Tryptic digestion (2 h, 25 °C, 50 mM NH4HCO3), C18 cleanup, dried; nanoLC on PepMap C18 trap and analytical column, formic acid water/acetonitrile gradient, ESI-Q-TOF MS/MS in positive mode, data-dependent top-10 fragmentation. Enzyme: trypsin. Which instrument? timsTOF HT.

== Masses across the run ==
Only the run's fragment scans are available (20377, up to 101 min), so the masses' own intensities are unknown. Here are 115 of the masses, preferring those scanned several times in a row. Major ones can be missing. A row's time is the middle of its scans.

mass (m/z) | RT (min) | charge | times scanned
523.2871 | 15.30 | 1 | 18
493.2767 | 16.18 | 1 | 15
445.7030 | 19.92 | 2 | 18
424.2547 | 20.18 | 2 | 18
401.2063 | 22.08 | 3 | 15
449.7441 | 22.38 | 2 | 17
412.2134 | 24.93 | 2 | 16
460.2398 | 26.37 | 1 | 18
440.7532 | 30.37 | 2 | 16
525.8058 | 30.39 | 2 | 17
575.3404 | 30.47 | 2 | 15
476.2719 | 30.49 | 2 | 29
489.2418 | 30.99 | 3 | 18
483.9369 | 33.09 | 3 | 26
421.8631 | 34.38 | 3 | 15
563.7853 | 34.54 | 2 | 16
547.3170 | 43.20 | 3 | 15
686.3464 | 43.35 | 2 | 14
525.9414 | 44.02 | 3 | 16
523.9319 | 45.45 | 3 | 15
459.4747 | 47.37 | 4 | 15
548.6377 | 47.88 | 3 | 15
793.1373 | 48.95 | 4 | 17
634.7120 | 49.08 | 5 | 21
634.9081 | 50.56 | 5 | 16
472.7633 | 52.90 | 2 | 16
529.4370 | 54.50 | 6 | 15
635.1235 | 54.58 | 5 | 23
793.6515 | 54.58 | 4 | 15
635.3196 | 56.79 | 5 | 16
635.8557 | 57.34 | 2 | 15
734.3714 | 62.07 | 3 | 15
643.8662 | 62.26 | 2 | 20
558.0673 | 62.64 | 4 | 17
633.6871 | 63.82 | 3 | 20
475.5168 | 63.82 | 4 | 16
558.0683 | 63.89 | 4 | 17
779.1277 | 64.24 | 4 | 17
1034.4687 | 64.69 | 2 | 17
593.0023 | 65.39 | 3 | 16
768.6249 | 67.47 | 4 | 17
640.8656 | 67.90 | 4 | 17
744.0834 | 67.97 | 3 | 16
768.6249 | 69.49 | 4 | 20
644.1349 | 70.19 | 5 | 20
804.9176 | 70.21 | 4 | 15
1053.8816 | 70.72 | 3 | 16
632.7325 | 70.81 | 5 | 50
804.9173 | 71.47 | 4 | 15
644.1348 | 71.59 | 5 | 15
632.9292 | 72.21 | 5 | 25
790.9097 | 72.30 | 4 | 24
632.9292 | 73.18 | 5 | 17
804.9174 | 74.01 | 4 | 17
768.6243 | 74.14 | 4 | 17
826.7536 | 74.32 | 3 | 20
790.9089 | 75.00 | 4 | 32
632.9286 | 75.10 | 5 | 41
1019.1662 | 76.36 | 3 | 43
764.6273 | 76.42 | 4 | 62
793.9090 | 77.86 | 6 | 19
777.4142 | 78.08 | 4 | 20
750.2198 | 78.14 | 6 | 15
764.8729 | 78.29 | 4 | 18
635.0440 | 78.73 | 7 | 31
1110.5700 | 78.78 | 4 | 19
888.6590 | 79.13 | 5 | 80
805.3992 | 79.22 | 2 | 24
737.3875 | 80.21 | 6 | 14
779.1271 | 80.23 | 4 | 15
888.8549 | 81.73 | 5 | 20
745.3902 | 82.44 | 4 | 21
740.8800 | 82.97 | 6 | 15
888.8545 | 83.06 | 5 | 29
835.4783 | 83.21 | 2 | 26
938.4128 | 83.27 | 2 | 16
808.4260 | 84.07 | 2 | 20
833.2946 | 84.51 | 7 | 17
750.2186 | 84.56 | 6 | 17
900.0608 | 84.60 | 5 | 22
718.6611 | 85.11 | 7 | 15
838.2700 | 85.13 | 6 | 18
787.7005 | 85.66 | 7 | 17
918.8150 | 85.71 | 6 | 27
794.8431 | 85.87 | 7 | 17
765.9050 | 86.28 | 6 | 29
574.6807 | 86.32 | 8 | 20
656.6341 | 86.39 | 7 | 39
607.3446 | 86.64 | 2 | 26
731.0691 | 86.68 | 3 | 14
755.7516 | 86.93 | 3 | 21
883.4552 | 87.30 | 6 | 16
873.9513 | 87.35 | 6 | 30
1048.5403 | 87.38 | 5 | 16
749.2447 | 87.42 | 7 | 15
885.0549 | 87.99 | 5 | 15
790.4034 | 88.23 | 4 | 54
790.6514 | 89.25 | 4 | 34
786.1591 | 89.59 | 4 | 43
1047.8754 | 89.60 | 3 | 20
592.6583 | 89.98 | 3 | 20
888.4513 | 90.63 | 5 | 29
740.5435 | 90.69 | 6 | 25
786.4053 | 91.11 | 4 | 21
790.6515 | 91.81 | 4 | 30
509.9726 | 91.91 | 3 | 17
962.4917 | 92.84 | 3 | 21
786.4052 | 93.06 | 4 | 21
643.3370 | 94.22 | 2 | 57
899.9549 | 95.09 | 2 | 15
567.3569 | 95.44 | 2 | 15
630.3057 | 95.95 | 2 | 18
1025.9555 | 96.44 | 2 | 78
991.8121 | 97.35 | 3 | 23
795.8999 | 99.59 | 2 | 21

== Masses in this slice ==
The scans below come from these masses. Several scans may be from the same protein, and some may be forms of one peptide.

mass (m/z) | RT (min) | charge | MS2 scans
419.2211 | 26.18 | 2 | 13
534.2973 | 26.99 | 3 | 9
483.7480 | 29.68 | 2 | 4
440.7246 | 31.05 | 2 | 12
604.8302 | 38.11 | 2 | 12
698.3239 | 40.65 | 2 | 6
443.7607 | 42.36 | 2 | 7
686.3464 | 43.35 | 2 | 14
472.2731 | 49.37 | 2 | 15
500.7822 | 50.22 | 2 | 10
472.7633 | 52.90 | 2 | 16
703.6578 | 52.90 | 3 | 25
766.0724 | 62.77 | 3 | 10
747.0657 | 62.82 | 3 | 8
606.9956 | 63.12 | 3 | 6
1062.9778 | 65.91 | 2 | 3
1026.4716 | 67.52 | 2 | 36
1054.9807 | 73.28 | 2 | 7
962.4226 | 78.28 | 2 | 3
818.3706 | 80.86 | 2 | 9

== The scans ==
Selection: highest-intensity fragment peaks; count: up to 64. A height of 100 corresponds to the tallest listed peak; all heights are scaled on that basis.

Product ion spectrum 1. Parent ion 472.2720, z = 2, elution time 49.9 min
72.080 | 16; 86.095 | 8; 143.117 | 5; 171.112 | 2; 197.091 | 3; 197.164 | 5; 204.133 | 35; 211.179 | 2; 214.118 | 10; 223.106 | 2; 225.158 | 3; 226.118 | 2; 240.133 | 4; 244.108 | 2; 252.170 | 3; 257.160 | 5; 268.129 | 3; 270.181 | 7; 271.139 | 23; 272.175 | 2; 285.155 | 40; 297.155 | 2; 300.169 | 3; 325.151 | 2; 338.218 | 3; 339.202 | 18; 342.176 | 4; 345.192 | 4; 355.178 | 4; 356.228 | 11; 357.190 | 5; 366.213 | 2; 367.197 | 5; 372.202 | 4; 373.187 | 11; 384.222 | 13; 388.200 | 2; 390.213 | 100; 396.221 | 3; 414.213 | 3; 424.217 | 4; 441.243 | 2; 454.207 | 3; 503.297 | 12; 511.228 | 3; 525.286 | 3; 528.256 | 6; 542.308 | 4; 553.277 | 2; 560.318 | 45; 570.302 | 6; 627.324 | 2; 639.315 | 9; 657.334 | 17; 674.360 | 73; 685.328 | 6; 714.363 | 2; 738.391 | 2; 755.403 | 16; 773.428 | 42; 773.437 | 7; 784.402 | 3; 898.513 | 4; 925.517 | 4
Candidate peptides:
  GLVNGLWGK, 99%
Source protein: Hemoglobin subunit beta-A/B (HBB, P07412) (or a close relative)
Interpreted peaks: 72.080 (immonium V) | 86.095 (immonium L/I) | 143.117 (a2) | 171.112 (b2) | 204.133 (y2) | 214.118 (internal VN) | 244.108 (internal WG) | 252.170 (b3-H2O) | 270.181 (b3) | 271.139 (internal VNG) | 272.175 (internal LW-CO) | 285.155 (internal NGL) | 300.169 (internal LW) | 356.228 (a4) | 357.190 (internal GLW) | 366.213 (b4-H2O) | 367.197 (b4-NH3) | 372.202 (y3-H2O) | 373.187 (y3-NH3) | 384.222 (b4) | 390.213 (y3) | 414.213 (internal GLWG) | 424.217 (b5-NH3) | 441.243 (b5) | 503.297 (y4) | 560.318 (y5) | 657.334 (y6-NH3) | 674.360 (y6) | 773.428 (y7)

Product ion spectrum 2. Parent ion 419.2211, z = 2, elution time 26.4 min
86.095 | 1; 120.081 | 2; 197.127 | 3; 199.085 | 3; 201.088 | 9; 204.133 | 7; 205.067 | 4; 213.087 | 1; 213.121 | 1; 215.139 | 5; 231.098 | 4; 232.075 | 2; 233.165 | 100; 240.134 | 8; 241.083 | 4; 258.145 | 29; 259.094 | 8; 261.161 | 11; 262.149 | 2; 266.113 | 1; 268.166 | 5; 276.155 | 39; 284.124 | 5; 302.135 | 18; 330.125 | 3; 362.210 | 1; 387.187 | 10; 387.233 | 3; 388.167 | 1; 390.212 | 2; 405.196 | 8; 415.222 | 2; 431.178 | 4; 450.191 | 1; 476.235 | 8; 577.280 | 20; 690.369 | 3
Candidate peptides:
  FLTAEEK, 98%
Source protein: Hemoglobin subunit beta-A/B (HBB, P07412) (or a close relative)
Interpreted peaks: 86.095 (immonium L/I) | 120.081 (immonium F) | 197.127 (internal LT-H2O) | 201.088 (internal AE) | 215.139 (internal LT) | 231.098 (internal EE-CO) | 233.165 (a2) | 241.083 (internal EE-H2O) | 258.145 (y2-H2O) | 259.094 (internal EE) | 261.161 (b2) | 276.155 (y2) | 284.124 (internal TAE-H2O) | 302.135 (internal TAE) | 362.210 (b3) | 387.187 (y3-H2O) | 388.167 (y3-NH3) | 405.196 (y3) | 415.222 (internal LTAE) | 431.178 (internal TAEE) | 476.235 (y4) | 577.280 (y5) | 690.369 (y6)

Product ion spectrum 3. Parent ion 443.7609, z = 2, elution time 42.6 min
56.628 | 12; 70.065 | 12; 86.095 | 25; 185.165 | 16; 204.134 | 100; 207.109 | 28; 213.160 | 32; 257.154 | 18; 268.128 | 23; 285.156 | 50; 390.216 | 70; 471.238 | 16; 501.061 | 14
Candidate peptides:
  LVNGLWGK, 40%
Source protein: Hemoglobin subunit beta-A/B (HBB, P07412) (or a close relative), if the peptide is right
Interpreted peaks: 86.095 (immonium L/I) | 185.165 (a2) | 204.134 (y2) | 213.160 (b2) | 285.156 (internal NGL) | 390.216 (y3) | 471.238 (internal NGLW)

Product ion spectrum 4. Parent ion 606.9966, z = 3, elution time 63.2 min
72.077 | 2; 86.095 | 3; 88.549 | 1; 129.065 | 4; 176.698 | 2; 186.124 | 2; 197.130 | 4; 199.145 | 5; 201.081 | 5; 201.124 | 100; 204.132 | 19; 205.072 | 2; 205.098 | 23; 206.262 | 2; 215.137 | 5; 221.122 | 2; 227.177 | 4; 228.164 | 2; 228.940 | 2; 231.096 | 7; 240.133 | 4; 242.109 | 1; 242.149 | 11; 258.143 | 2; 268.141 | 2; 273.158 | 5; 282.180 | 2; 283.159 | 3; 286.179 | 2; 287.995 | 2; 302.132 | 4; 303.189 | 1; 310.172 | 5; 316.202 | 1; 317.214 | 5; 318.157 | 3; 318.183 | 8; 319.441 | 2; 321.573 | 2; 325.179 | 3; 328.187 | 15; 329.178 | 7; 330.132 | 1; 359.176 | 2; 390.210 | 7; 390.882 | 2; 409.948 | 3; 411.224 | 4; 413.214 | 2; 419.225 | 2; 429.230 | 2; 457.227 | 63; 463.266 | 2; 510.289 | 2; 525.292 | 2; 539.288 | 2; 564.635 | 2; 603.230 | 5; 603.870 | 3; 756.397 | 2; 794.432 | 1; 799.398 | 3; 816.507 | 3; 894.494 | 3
Candidate peptides:
  GFLTAEEKGLVNGLWGK, 90%
Source protein: Hemoglobin subunit beta-A/B (HBB, P07412) (or a close relative)
Interpreted peaks: 86.095 (immonium L/I) | 186.124 (y2-H2O) | 204.132 (y2) | 205.098 (b2) | 390.210 (y3) | 419.225 (b4) | 756.397 (y7-NH3)

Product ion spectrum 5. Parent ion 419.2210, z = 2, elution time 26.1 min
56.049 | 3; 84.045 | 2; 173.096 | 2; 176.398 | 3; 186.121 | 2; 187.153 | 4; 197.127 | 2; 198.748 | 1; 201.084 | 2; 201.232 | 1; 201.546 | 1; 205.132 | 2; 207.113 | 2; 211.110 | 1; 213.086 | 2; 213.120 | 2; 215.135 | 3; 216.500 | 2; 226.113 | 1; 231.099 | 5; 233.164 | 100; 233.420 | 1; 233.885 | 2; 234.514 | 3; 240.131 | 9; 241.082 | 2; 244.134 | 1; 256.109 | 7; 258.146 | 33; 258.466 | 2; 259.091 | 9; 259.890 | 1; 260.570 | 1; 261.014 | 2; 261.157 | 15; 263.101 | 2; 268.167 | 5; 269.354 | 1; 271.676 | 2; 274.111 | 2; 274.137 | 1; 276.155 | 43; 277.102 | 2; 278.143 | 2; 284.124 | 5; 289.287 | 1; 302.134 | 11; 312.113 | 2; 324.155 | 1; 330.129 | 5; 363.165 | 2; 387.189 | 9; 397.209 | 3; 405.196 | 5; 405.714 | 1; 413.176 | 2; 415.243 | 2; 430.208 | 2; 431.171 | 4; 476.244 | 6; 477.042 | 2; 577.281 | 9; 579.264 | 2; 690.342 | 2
Same precursor as scan 2 and at about the same time. The peaks in common include that scan's b2, y2, y3 and y5.
Candidate peptides:
  FLTAEEK, 80%
Source protein: Hemoglobin subunit beta-A/B (HBB, P07412) (or a close relative), if the peptide is right
Interpreted peaks: 84.045 (immonium E-H2O) | 231.099 (internal EE-CO) | 233.164 (a2) | 241.082 (internal EE-H2O) | 258.146 (y2-H2O) | 259.091 (internal EE) | 261.157 (b2) | 276.155 (y2) | 284.124 (internal TAE-H2O) | 302.134 (internal TAE) | 330.129 (internal AEE) | 387.189 (y3-H2O) | 405.196 (y3) | 577.281 (y5)

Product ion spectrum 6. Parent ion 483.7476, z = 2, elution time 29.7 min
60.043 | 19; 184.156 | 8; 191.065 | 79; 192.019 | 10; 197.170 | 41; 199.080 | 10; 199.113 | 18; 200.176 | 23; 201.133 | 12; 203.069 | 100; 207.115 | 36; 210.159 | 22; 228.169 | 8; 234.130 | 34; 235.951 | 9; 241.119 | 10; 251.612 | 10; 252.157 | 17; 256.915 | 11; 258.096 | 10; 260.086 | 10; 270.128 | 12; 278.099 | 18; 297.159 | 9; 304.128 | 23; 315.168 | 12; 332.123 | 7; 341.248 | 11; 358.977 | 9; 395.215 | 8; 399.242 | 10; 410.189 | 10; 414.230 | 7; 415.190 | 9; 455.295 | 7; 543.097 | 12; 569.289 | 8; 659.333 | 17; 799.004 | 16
Candidate peptides:
  KVLNSFSDG, 98%
Source protein: Hemoglobin subunit beta-A/B (HBB, P07412) (or a close relative)
Interpreted peaks: 60.043 (immonium S) | 191.065 (y2) | 200.176 (a2) | 210.159 (b2-H2O) | 228.169 (b2) | 260.086 (y3-H2O) | 278.099 (y3) | 341.248 (b3) | 414.230 (internal VLNS) | 455.295 (b4)

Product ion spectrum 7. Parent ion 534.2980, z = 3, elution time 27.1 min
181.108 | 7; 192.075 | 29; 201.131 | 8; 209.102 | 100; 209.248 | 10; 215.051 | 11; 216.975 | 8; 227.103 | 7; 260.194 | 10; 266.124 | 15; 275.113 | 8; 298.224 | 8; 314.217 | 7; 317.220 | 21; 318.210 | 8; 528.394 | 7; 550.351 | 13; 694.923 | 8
Candidate peptides:
  AHGKKVLNSFSDGLK, 90%
Source protein: Hemoglobin subunit beta-A/B (HBB, P07412) (or a close relative)
Interpreted peaks: 181.108 (a2) | 209.102 (b2) | 260.194 (y2) | 266.124 (b3) | 314.217 (internal GKK) | 317.220 (y3)

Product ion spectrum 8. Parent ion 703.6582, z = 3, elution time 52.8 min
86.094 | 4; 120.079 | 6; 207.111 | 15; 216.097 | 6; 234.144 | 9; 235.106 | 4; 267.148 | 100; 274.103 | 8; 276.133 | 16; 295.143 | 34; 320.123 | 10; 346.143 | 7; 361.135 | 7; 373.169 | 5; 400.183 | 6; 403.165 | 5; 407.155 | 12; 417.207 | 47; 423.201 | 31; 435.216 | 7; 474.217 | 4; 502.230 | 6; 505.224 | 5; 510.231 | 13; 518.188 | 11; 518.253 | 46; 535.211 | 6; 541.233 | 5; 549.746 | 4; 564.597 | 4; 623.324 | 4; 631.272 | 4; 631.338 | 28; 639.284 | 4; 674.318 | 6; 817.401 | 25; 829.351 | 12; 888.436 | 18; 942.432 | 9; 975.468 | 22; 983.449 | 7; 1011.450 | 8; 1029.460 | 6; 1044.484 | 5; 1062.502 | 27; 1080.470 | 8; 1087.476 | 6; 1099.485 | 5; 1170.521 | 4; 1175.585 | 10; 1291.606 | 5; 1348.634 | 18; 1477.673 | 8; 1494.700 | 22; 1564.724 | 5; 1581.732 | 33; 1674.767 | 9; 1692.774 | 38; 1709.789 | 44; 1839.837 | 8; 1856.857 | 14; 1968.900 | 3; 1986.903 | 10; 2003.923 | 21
Candidate peptides: no reliable match

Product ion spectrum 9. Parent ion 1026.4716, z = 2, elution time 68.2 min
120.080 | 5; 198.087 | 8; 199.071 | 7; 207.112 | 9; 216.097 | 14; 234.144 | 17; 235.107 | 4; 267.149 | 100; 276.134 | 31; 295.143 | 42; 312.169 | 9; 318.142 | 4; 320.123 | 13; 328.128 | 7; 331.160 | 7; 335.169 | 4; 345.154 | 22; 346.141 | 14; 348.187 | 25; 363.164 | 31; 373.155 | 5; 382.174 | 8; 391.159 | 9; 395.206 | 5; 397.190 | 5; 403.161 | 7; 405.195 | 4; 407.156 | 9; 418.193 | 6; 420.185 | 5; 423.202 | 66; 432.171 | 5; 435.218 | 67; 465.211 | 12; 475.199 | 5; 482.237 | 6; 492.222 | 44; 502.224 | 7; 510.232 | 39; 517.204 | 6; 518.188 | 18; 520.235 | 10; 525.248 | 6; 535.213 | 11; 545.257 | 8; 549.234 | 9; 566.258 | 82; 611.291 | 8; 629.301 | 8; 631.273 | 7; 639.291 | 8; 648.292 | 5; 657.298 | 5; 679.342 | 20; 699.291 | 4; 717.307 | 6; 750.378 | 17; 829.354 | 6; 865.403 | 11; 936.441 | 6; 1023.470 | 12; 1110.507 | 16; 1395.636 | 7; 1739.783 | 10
Candidate peptides:
  FFQSFGDLSSADAIMSNSK, 99%
Source protein: a variant or close relative of Hemoglobin subunit beta-A/B (HBB, P07412)
Interpreted peaks: 120.080 (immonium F) | 198.087 (internal QS-H2O) | 207.112 (internal SF-CO) | 216.097 (internal QS) | 234.144 (y2) | 235.107 (internal SF) | 267.149 (a2) | 276.134 (internal FQ) | 295.143 (b2) | 320.123 (internal FGD) | 331.160 (y3-NH3) | 345.154 (internal FQS-H2O) | 348.187 (y3) | 363.164 (internal FQS) | 395.206 (a3) | 405.195 (b3-H2O) | 407.156 (internal SFGD) | 418.193 (y4-NH3) | 420.185 (internal QSFG) | 423.202 (b3) | 435.218 (y4) | 482.237 (a4) | 492.222 (b4-H2O) | 510.232 (b4) | 549.234 (y5-NH3) | 566.258 (y5) | 629.301 (a5) | 639.291 (b5-H2O) | 657.298 (b5) | 679.342 (y6) | 750.378 (y7) | 829.354 (b7) | 865.403 (y8) | 936.441 (y9) | 1023.470 (y10) | 1110.507 (y11) | 1395.636 (y14) | 1739.783 (y17-H2O)

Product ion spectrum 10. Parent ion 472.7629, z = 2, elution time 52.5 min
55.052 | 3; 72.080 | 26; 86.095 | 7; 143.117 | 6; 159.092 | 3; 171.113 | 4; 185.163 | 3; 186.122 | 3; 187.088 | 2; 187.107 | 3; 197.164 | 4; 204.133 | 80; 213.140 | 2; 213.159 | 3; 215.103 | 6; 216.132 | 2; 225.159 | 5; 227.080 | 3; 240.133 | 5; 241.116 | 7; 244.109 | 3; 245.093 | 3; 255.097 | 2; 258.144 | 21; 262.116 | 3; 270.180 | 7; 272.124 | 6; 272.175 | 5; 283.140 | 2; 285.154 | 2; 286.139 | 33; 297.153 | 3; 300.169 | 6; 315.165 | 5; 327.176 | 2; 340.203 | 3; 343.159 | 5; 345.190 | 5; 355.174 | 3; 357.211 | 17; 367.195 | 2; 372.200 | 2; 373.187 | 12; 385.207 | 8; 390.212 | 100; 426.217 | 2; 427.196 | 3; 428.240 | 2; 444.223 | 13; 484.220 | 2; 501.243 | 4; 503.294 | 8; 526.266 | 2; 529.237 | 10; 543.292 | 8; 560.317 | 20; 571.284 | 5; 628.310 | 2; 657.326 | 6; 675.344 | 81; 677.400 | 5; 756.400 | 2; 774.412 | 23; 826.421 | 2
Against scan 1, this peptide measures about 0.98 Da heavier. Recurring here: scan 1's b2, b3, y2, y3, y4 and y5. Shifted by that mass: that scan's b4 to 385.207, y6 to 675.344, y7 to 774.412.
Candidate peptides:
  GLVN(deam)GLWGK, 99%
Source protein: Hemoglobin subunit beta-A/B (HBB, P07412) (or a close relative)
Interpreted peaks: 72.080 (immonium V) | 86.095 (immonium L/I) | 143.117 (a2) | 159.092 (immonium W) | 171.113 (b2) | 185.163 (internal LV-CO) | 186.122 (y2-H2O) | 187.107 (y2-NH3) | 204.133 (y2) | 213.159 (internal LV) | 215.103 (internal VN(deam)) | 244.109 (internal WG) | 270.180 (b3) | 272.124 (internal VN(deam)G) | 272.175 (internal LW-CO) | 286.139 (internal N(deam)GL) | 300.169 (internal LW) | 357.211 (a4) | 367.195 (b4-H2O) | 372.200 (y3-H2O) | 373.187 (y3-NH3) | 385.207 (b4) | 390.212 (y3) | 503.294 (y4) | 543.292 (y5-NH3) | 560.317 (y5) | 675.344 (y6) | 774.412 (y7)

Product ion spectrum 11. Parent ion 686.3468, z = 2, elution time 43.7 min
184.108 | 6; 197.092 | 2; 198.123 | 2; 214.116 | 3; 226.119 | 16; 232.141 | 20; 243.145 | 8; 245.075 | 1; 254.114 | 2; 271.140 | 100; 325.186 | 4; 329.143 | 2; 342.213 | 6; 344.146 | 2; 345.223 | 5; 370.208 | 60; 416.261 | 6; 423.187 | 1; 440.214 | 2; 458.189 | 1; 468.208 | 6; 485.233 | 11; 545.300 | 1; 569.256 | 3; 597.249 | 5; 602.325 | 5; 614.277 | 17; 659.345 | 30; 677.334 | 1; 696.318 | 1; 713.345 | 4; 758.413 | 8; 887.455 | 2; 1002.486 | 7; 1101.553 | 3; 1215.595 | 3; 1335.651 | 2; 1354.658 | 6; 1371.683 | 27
Candidate peptides:
  (cam)-VNVDEVGGEALGR, 85%
Source protein: Hemoglobin subunit beta-A/B (HBB, P07412) (or a close relative)
Interpreted peaks: 214.116 (internal NV) | 232.141 (y2) | 243.145 (a2) | 245.075 (internal DE) | 254.114 (b2-NH3) | 271.140 (b2) | 329.143 (internal NVD) | 342.213 (a3) | 344.146 (internal VDE) | 345.223 (y3) | 370.208 (b3) | 416.261 (y4) | 458.189 (internal NVDE) | 468.208 (b4-NH3) | 485.233 (b4) | 545.300 (y5) | 597.249 (b5-NH3) | 602.325 (y6) | 614.277 (b5) | 659.345 (y7) | 677.334 (parent-H2O^2+) | 696.318 (b6-NH3) | 713.345 (b6) | 758.413 (y8) | 887.455 (y9) | 1002.486 (y10) | 1101.553 (y11) | 1215.595 (y12) | 1371.683 (parent)

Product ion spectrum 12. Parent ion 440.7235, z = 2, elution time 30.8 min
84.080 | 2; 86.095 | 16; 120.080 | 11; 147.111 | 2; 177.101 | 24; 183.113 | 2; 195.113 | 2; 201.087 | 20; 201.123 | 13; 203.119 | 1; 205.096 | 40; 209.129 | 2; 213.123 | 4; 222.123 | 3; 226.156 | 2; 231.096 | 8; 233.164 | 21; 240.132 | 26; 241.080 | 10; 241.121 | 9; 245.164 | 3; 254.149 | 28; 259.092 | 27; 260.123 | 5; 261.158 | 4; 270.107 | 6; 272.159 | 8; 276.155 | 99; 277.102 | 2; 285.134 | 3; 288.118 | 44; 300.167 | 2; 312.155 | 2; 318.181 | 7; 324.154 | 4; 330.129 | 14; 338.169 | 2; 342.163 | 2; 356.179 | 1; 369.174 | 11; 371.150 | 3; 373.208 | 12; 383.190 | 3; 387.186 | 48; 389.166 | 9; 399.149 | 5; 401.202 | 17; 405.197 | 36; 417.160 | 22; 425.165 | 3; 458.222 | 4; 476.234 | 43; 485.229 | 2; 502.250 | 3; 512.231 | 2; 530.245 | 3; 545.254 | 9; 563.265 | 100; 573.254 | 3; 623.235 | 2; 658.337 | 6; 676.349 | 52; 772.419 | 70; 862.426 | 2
Candidate peptides:
  GFLSAEEK, 99%
Source protein: a variant or close relative of Hemoglobin subunit beta-A/B (HBB, P07412)
Interpreted peaks: 84.080 (immonium K-NH3) | 86.095 (immonium L/I) | 120.080 (immonium F) | 147.111 (y1) | 177.101 (a2) | 183.113 (internal LS-H2O) | 201.087 (internal AE) | 201.123 (internal LS) | 205.096 (b2) | 231.096 (internal EE-CO) | 233.164 (internal FL-CO) | 241.080 (internal EE-H2O) | 254.149 (internal LSA-H2O) | 259.092 (internal EE) | 261.158 (internal FL) | 270.107 (internal SAE-H2O) | 272.159 (internal LSA) | 276.155 (y2) | 288.118 (internal SAE) | 300.167 (b3-H2O) | 318.181 (b3) | 330.129 (internal AEE) | 387.186 (y3-H2O) | 401.202 (internal LSAE) | 405.197 (y3) | 417.160 (internal SAEE) | 458.222 (y4-H2O) | 476.234 (y4) | 545.254 (y5-H2O) | 563.265 (y5) | 658.337 (y6-H2O) | 676.349 (y6)

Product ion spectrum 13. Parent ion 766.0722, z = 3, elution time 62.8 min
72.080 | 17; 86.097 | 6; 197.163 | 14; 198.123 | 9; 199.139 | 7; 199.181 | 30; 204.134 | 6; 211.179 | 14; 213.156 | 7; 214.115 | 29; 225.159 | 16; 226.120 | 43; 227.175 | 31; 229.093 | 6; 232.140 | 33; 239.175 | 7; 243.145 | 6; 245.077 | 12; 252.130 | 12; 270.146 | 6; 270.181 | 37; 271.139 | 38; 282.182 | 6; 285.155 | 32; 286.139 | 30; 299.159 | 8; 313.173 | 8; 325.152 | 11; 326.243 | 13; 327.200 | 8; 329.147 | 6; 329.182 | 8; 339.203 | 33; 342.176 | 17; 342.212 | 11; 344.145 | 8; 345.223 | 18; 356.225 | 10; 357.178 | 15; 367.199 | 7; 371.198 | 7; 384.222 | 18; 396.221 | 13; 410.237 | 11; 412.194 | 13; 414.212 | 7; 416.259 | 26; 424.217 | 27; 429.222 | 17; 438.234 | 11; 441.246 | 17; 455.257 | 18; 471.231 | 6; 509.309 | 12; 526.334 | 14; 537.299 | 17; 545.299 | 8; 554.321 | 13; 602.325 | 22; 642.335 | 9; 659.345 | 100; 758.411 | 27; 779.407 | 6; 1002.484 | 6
Compared with scan 11, the neutral mass is about 924.52 Da heavier. Recurring here: scan 11's y2, y3, y4, y5, y6, y7, y8 and y10.
Candidate peptides:
  GLVNGLWGK(cam)VNVDEVGGEALGR, 60%
Source protein: Hemoglobin subunit beta-A/B (HBB, P07412) (or a close relative), if the peptide is right
Interpreted peaks: 72.080 (immonium V) | 86.097 (immonium L/I) | 232.140 (y2) | 270.181 (b3) | 271.139 (internal VNG) | 285.155 (internal NGL) | 286.139 (internal EVG) | 327.200 (internal LVN) | 329.147 (internal NVD) | 342.212 (internal GK(cam)V) | 344.145 (internal VDE) | 345.223 (y3) | 367.199 (b4-NH3) | 371.198 (y8-NH3^2+) | 384.222 (b4) | 414.212 (internal GLWG) | 416.259 (y4) | 424.217 (b5-NH3) | 429.222 (internal WGK(cam)) | 441.246 (b5) | 471.231 (internal NGLW) | 526.334 (a6) | 537.299 (b6-NH3) | 545.299 (y5) | 554.321 (b6) | 602.325 (y6) | 659.345 (y7) | 758.411 (y8) | 779.407 (b8-H2O) | 1002.484 (y10)

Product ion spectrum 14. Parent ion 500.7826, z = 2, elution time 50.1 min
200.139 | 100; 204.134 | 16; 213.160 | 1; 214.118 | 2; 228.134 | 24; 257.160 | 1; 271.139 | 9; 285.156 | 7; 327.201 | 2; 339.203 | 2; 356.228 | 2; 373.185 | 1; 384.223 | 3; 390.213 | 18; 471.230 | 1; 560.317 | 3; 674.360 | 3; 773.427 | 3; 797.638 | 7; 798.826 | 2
Against scan 1, the neutral mass is about 57.02 Da heavier. Shared peaks include that scan's y2, y3, y5, y6 and y7. Shifted by that mass: scan 1's b2 to 228.134, b3 to 327.201.
Candidate peptides:
  (cam)-GLVNGLWGK, 70%
Source protein: Hemoglobin subunit beta-A/B (HBB, P07412) (or a close relative), if the peptide is right
Interpreted peaks: 200.139 (a2) | 204.134 (y2) | 213.160 (internal LV) | 214.118 (internal VN) | 228.134 (b2) | 271.139 (internal VNG) | 285.156 (internal NGL) | 327.201 (b3) | 373.185 (y3-NH3) | 384.223 (internal LVNG) | 390.213 (y3) | 471.230 (internal NGLW) | 560.317 (y5) | 674.360 (y6) | 773.427 (y7)

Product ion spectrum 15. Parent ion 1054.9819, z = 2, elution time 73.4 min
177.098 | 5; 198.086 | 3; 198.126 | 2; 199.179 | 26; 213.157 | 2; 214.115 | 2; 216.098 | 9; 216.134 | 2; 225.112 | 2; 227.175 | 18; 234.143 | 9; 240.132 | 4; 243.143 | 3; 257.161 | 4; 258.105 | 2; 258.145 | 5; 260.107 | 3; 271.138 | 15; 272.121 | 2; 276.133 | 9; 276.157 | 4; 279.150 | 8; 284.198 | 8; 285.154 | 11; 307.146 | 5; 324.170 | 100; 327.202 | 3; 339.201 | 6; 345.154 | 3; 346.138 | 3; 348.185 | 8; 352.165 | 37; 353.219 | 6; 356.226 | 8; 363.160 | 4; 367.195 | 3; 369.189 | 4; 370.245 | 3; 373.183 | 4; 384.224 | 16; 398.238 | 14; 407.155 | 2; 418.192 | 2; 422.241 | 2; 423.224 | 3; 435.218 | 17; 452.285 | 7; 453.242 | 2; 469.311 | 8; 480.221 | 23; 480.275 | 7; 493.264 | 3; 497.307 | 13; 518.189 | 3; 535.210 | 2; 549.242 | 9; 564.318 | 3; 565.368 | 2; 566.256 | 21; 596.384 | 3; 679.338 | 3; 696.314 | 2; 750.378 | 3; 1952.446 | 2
Candidate peptides:
  (cam)-FFQSFGDLSSADAIMSNSK, 40%
Source protein: a variant or close relative of Hemoglobin subunit beta-A/B (HBB, P07412), if the peptide is right
Interpreted peaks: 177.098 (a1) | 198.086 (internal QS-H2O) | 216.098 (internal QS) | 216.134 (y2-H2O) | 234.143 (y2) | 258.105 (internal ADA) | 276.133 (internal FQ) | 324.170 (a2) | 348.185 (y3) | 352.165 (b2) | 407.155 (internal SFGD) | 418.192 (y4-NH3) | 435.218 (y4) | 480.221 (b3) | 549.242 (b4-H2O) | 566.256 (y5) | 679.338 (y6) | 696.314 (b5-H2O) | 750.378 (y7)

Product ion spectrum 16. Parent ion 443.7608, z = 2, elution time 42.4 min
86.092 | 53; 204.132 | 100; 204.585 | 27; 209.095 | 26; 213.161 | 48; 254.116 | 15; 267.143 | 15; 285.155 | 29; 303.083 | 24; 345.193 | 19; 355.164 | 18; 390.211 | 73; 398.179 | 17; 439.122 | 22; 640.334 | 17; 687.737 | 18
Candidate peptides:
  LVNGLWGK, 30%
Source protein: Hemoglobin subunit beta-A/B (HBB, P07412) (or a close relative), if the peptide is right
Interpreted peaks: 204.132 (y2) | 213.161 (b2) | 285.155 (internal NGL) | 390.211 (y3)

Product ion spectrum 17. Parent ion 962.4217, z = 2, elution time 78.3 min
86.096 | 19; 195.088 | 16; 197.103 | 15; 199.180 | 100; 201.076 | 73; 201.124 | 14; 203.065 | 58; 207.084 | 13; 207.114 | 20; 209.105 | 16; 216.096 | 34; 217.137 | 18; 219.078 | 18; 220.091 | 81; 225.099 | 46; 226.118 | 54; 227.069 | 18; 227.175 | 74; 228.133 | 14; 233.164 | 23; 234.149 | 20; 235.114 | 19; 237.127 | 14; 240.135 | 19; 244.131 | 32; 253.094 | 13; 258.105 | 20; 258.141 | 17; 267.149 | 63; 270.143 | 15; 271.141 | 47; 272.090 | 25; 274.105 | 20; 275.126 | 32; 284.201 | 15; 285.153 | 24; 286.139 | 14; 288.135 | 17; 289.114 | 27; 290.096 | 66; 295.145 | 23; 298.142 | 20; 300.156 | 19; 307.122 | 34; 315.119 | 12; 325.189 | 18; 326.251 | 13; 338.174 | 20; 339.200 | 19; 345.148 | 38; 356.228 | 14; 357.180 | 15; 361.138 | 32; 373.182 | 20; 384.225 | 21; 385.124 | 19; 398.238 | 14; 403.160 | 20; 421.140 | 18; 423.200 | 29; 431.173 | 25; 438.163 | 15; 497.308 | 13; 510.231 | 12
Relative to scan 9, the neutral mass is about 128.10 Da lighter. Shared peaks include scan 9's b2, b3 and b4. Shifted by that mass: scan 9's y3 to 220.091 (y2 here), y4 to 307.122 (y3 here), y5 to 438.163 (y4 here).
Candidate peptides:
  FFQSFGDLSSADAIMSNS, 75%
Source protein: a variant or close relative of Hemoglobin subunit beta-A/B (HBB, P07412), if the peptide is right
Interpreted peaks: 86.096 (immonium L/I) | 203.065 (y2-NH3) | 220.091 (y2) | 258.105 (internal ADA) | 267.149 (a2) | 286.139 (internal GDL) | 289.114 (y3-H2O) | 290.096 (y3-NH3) | 295.145 (b2) | 300.156 (internal DAI) | 307.122 (y3) | 421.140 (y4-NH3) | 423.200 (b3) | 438.163 (y4) | 510.231 (b4)

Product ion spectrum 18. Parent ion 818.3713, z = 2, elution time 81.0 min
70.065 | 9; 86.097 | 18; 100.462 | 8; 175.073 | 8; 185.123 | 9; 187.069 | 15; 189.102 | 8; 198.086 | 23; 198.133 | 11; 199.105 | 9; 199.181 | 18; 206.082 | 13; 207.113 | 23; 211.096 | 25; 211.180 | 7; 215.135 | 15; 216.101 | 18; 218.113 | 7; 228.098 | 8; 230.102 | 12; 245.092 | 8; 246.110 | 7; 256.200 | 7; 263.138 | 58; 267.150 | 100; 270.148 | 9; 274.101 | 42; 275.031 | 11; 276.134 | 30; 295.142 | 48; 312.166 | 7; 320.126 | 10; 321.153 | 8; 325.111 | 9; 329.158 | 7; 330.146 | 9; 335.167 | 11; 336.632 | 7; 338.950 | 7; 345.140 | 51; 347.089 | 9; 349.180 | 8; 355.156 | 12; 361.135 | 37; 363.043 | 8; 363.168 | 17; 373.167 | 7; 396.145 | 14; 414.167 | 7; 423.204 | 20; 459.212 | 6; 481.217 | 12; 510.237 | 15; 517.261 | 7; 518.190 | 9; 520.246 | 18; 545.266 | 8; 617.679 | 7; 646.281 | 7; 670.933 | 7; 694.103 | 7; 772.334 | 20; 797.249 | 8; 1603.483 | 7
Compared with scan 9, this peptide measures about 416.20 Da lighter. Recurring here: scan 9's b2, b3 and b4. Shifted by that mass: that scan's y9 to 520.246 (y5 here).
Candidate peptides:
  FFQSFGDLSSADAIM, 80%
Source protein: a variant or close relative of Hemoglobin subunit beta-A/B (HBB, P07412), if the peptide is right
Interpreted peaks: 86.097 (immonium L/I) | 228.098 (internal SSA-H2O) | 246.110 (internal SSA) | 267.150 (a2) | 295.142 (b2) | 320.126 (internal FGD) | 345.140 (internal SADA) | 361.135 (internal SSAD) | 363.168 (internal FQS) | 423.204 (b3) | 510.237 (b4) | 520.246 (y5)

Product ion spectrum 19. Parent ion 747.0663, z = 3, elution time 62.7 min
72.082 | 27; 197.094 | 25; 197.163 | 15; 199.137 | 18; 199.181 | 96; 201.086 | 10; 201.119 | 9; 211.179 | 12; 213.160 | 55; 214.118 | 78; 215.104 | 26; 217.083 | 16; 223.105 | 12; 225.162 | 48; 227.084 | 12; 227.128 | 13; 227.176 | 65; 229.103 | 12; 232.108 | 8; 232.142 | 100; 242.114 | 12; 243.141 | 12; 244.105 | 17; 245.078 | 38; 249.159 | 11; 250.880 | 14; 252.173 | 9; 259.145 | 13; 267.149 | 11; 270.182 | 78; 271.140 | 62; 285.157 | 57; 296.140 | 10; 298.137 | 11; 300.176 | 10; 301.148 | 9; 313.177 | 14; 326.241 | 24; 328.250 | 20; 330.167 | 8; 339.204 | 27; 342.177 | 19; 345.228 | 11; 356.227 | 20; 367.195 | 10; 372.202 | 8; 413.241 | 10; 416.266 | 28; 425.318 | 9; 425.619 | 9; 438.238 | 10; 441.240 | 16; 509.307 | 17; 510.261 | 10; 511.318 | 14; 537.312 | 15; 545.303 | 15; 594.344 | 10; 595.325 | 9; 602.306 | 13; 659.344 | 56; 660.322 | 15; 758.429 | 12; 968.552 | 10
Compared with scan 11, the neutral mass is about 867.50 Da heavier. Recurring here: scan 11's y2, y3, y4, y5, y7 and y8.
Candidate peptides:
  GLVNGLWGKVNVDEVGGEALGR, 90%
Source protein: Hemoglobin subunit beta-A/B (HBB, P07412) (or a close relative)
Interpreted peaks: 72.082 (immonium V) | 214.118 (internal VGG) | 232.142 (y2) | 252.173 (b3-H2O) | 270.182 (b3) | 271.140 (internal VNG) | 285.157 (internal NGL) | 345.228 (y3) | 367.195 (b4-NH3) | 372.202 (internal WGK) | 416.266 (y4) | 441.240 (b5) | 537.312 (b6-NH3) | 545.303 (y5) | 659.344 (y7) | 758.429 (y8)

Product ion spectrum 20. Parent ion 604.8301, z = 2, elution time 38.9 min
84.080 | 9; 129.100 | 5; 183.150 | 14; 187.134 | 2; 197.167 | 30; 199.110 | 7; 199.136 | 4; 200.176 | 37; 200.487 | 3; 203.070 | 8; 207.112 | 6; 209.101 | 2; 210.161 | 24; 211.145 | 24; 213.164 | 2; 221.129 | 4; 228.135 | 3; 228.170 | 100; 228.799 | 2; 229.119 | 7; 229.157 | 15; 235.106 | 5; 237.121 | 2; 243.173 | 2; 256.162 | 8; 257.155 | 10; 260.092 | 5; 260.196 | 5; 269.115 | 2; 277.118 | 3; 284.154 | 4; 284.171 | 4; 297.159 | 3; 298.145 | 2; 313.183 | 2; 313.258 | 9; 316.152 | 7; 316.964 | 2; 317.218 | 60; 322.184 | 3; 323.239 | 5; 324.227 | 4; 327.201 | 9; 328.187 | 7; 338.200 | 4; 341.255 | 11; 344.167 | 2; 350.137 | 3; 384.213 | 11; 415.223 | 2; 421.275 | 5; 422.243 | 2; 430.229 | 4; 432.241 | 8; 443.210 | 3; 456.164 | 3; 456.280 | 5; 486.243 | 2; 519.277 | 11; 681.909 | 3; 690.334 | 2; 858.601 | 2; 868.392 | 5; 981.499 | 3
Candidate peptides:
  KVLN(deam)SFSDGLK, 98%
Source protein: Hemoglobin subunit beta-A/B (HBB, P07412) (or a close relative)
Interpreted peaks: 84.080 (immonium K-NH3) | 129.100 (y1-H2O) | 200.176 (a2) | 207.112 (internal SF-CO) | 210.161 (b2-H2O) | 211.145 (b2-NH3) | 228.170 (b2) | 229.119 (internal LN(deam)) | 235.106 (internal SF) | 243.173 (y2-NH3) | 260.196 (y2) | 313.258 (a3) | 316.152 (internal LN(deam)S) | 317.218 (y3) | 323.239 (b3-H2O) | 324.227 (b3-NH3) | 328.187 (internal VLN(deam)) | 341.255 (b3) | 350.137 (internal N(deam)SF) | 415.223 (y4-NH3) | 432.241 (y4) | 456.280 (b4) | 519.277 (y5) | 868.392 (y8) | 981.499 (y9)

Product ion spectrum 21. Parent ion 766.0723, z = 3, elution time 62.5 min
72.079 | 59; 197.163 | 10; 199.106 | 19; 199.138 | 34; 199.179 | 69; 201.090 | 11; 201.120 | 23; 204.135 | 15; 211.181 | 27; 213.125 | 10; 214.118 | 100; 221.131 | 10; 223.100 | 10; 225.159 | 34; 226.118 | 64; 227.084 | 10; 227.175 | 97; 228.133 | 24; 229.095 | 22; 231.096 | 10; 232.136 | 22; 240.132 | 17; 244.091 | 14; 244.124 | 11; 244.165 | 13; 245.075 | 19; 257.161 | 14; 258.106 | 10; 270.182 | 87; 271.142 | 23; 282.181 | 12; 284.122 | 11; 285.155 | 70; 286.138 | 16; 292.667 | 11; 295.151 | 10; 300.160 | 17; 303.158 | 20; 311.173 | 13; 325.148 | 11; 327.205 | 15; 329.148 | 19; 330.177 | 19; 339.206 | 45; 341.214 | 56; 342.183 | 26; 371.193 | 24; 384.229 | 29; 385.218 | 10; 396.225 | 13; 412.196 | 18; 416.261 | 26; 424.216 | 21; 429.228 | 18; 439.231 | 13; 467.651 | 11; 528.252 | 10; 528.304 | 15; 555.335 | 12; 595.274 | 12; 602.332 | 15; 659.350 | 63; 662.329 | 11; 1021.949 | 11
Candidate peptides:
  (cam)-GLVNGLWGKVNVDEVGGEALGR, 30%
Source protein: Hemoglobin subunit beta-A/B (HBB, P07412) (or a close relative), if the peptide is right
Interpreted peaks: 72.079 (immonium V) | 228.133 (b2) | 232.136 (y2) | 292.667 (y6-H2O^2+) | 327.205 (b3) | 330.177 (y7^2+) | 371.193 (y8-NH3^2+) | 416.261 (y4) | 424.216 (b4-NH3) | 602.332 (y6) | 659.350 (y7)

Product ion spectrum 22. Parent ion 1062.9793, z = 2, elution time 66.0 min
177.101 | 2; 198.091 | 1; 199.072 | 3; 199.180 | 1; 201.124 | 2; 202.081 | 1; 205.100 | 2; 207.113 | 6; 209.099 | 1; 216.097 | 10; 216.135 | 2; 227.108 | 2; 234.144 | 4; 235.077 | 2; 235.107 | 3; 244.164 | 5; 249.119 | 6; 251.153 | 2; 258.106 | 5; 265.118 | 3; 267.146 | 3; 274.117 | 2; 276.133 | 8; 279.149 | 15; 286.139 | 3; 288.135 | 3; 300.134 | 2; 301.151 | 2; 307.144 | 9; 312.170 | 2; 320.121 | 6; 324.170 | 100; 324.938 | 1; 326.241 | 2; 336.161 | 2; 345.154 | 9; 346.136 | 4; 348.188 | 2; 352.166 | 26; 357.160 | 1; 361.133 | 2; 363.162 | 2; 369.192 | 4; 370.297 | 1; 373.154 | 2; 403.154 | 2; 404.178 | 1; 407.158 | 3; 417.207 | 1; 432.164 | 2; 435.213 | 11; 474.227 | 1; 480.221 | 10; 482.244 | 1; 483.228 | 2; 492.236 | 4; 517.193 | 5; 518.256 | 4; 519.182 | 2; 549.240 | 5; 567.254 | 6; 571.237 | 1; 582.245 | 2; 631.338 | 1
Candidate peptides:
  (cam)-FFQSFGDLSSADAIM(ox)SNSK, 40%
Source protein: a variant or close relative of Hemoglobin subunit beta-A/B (HBB, P07412), if the peptide is right
Interpreted peaks: 177.101 (a1) | 201.124 (internal LS) | 202.081 (internal SN) | 205.100 (b1) | 207.113 (internal SF-CO) | 216.097 (internal QS) | 216.135 (y2-H2O) | 234.144 (y2) | 235.107 (internal SF) | 258.106 (internal ADA) | 276.133 (internal FQ) | 286.139 (internal GDL) | 320.121 (internal FGD) | 324.170 (a2) | 348.188 (y3) | 352.166 (b2) | 361.133 (internal SSAD) | 407.158 (internal SFGD) | 417.207 (y4-H2O) | 435.213 (y4) | 480.221 (b3) | 518.256 (y5-CH4SO) | 549.240 (b4-H2O) | 567.254 (b4) | 582.245 (y5) | 631.338 (y6-CH4SO)

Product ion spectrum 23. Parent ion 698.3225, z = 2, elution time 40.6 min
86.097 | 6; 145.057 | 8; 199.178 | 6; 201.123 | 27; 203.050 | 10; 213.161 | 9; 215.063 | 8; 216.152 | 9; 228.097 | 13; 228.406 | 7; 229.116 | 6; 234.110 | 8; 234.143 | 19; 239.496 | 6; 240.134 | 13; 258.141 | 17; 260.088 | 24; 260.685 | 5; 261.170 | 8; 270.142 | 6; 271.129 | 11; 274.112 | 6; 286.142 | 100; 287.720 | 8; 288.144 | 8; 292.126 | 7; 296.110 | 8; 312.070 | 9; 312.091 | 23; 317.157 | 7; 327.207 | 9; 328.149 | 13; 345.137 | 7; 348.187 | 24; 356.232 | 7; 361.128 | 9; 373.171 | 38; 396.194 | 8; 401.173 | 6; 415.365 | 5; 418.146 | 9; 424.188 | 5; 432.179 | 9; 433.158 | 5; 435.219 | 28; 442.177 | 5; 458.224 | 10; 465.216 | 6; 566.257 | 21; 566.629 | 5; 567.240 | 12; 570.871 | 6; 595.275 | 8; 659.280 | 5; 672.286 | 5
Compared with scan 9, the neutral mass is about 656.30 Da lighter. Recurring here: that scan's y2, y3, y4 and y5.
Candidate peptides:
  GDLSSADAIMSNSK, 70%
Source protein: a variant or close relative of Hemoglobin subunit beta-A/B (HBB, P07412), if the peptide is right
Interpreted peaks: 86.097 (immonium L/I) | 234.143 (y2) | 258.141 (a3) | 286.142 (b3) | 345.137 (internal SADA) | 348.187 (y3) | 373.171 (b4) | 435.219 (y4) | 566.257 (y5)

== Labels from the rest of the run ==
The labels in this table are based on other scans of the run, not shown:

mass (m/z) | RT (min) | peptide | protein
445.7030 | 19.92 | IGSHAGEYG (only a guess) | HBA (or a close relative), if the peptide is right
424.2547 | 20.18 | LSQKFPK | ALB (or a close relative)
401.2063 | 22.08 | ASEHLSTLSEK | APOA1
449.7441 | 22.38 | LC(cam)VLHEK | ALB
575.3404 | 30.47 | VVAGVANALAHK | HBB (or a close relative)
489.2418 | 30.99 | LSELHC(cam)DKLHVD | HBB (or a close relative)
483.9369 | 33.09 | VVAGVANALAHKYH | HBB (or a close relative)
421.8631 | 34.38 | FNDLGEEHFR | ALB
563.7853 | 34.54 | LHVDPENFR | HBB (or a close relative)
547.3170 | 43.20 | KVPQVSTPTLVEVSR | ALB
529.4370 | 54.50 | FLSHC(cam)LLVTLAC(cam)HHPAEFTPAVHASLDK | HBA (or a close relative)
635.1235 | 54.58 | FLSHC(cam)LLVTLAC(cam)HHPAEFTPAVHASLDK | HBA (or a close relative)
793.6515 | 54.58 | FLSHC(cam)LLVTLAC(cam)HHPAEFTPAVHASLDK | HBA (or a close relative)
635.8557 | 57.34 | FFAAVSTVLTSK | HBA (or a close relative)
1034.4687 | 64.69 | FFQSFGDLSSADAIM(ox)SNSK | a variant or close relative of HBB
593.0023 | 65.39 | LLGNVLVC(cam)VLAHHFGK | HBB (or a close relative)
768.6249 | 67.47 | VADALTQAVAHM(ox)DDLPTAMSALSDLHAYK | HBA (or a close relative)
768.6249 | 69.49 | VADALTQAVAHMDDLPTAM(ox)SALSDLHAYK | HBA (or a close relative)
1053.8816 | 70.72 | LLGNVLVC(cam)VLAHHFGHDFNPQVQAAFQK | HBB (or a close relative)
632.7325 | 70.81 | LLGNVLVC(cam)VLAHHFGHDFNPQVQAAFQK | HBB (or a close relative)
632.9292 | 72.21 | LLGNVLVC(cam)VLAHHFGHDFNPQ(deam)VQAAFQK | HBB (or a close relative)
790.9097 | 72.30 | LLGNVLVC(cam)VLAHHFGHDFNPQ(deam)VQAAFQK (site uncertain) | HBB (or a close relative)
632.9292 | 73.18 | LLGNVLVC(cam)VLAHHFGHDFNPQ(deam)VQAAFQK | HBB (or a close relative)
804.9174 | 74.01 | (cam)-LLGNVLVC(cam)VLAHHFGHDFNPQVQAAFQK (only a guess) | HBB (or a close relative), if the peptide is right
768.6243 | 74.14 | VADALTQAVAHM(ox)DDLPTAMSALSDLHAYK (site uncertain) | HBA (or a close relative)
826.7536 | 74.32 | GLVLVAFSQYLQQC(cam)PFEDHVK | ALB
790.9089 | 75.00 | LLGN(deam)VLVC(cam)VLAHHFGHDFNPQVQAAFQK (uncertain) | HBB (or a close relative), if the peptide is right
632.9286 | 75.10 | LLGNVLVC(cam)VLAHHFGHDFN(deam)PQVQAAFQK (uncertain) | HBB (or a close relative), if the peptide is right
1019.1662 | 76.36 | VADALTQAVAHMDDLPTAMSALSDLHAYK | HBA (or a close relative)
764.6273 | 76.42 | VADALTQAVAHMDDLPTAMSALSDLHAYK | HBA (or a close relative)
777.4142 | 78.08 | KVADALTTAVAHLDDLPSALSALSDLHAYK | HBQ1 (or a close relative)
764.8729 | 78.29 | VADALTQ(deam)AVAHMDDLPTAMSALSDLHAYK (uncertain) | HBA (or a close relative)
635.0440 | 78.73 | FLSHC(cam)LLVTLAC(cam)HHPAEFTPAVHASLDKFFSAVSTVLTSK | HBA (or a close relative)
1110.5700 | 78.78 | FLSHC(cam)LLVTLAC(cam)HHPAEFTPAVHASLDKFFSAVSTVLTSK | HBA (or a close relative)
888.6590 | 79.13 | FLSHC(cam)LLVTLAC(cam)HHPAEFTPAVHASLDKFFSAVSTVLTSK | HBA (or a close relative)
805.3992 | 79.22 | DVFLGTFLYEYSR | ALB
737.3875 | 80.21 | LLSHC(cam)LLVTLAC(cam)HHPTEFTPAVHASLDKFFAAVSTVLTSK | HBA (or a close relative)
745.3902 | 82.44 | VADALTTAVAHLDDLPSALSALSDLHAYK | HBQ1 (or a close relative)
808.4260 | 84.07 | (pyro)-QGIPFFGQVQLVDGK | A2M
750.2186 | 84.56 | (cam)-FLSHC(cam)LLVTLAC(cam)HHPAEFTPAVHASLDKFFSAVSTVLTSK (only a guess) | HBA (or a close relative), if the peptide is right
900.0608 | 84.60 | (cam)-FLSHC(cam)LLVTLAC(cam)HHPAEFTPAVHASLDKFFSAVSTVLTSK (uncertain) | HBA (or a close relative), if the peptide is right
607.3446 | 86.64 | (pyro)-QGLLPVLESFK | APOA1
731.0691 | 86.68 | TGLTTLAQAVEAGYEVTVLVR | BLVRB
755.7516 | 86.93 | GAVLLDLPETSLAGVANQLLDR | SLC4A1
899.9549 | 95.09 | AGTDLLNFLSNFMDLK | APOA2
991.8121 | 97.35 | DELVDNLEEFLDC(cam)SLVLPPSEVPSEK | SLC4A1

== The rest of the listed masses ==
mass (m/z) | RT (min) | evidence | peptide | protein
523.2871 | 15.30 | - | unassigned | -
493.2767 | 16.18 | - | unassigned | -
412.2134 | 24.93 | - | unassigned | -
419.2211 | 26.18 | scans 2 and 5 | FLTAEEK | HBB (or a close relative)
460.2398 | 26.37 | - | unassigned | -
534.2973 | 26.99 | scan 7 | AHGKKVLNSFSDGLK | HBB (or a close relative)
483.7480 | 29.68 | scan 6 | KVLNSFSDG | HBB (or a close relative)
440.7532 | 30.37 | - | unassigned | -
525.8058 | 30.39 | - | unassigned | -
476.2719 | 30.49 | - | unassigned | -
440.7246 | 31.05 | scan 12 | GFLSAEEK | a variant or close relative of HBB
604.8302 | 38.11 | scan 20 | KVLN(deam)SFSDGLK | HBB (or a close relative)
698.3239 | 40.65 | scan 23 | GDLSSADAIMSNSK (uncertain) | a variant or close relative of HBB, if the peptide is right
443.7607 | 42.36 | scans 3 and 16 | LVNGLWGK (only a guess) | HBB (or a close relative), if the peptide is right
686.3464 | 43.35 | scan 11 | (cam)-VNVDEVGGEALGR | HBB (or a close relative)
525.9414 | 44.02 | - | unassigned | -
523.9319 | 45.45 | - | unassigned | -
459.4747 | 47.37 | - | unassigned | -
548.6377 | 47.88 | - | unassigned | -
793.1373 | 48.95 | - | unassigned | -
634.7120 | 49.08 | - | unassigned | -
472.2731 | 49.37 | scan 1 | GLVNGLWGK | HBB (or a close relative)
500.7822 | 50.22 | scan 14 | (cam)-GLVNGLWGK (uncertain) | HBB (or a close relative), if the peptide is right
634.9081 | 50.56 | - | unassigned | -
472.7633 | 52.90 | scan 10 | GLVN(deam)GLWGK | HBB (or a close relative)
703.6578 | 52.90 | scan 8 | unassigned | -
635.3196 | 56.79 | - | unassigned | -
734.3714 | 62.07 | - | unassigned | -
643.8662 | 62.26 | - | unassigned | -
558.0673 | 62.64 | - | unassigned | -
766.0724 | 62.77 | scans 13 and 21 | GLVNGLWGK(cam)VNVDEVGGEALGR (uncertain) | HBB (or a close relative), if the peptide is right
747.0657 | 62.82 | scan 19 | GLVNGLWGKVNVDEVGGEALGR | HBB (or a close relative)
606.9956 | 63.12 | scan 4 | GFLTAEEKGLVNGLWGK | HBB (or a close relative)
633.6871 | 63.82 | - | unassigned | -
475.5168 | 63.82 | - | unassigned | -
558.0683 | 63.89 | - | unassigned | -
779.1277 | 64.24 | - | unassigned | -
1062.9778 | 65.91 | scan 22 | (cam)-FFQSFGDLSSADAIM(ox)SNSK (only a guess) | a variant or close relative of HBB, if the peptide is right
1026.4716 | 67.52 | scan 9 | FFQSFGDLSSADAIMSNSK | a variant or close relative of HBB
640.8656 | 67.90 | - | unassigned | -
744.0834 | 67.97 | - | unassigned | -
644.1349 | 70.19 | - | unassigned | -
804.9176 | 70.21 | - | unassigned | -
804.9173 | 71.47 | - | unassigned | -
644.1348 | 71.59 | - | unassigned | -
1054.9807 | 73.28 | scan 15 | (cam)-FFQSFGDLSSADAIMSNSK (only a guess) | a variant or close relative of HBB, if the peptide is right
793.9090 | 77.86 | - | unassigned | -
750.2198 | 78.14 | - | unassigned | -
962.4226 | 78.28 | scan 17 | FFQSFGDLSSADAIMSNS (uncertain) | a variant or close relative of HBB, if the peptide is right
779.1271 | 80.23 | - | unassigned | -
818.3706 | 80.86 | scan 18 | FFQSFGDLSSADAIM (uncertain) | a variant or close relative of HBB, if the peptide is right
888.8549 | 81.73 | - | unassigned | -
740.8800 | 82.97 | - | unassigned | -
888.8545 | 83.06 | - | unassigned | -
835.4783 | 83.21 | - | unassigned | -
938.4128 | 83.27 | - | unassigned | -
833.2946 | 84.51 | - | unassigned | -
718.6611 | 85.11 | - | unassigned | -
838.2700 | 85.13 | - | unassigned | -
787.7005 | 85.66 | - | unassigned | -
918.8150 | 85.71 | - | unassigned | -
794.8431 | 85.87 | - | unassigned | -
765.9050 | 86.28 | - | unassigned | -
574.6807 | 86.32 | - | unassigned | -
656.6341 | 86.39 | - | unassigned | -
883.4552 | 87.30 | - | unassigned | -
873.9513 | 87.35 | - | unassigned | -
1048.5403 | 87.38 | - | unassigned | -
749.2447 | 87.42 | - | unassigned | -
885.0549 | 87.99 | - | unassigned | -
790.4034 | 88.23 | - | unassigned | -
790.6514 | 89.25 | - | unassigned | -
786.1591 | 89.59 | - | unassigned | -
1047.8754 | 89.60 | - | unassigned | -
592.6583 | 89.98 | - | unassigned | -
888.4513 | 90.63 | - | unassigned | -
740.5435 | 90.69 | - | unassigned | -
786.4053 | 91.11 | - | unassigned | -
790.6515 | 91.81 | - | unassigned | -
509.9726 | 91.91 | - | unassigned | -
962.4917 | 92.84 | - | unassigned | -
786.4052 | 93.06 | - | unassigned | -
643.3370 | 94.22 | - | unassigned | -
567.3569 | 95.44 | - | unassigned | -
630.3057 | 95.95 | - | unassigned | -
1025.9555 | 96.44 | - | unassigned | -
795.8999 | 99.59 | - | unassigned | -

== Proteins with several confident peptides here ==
- Scans 1, 2, 4, 6, 7, 9, 10, 11, 12, 19 and 20: 10 peptides of Hemoglobin subunit beta-A/B (HBB, P07412) or of its close relatives. Scans 3, 5, 13, 14, 15, 16, 17, 18, 21, 22 and 23 may belong here too.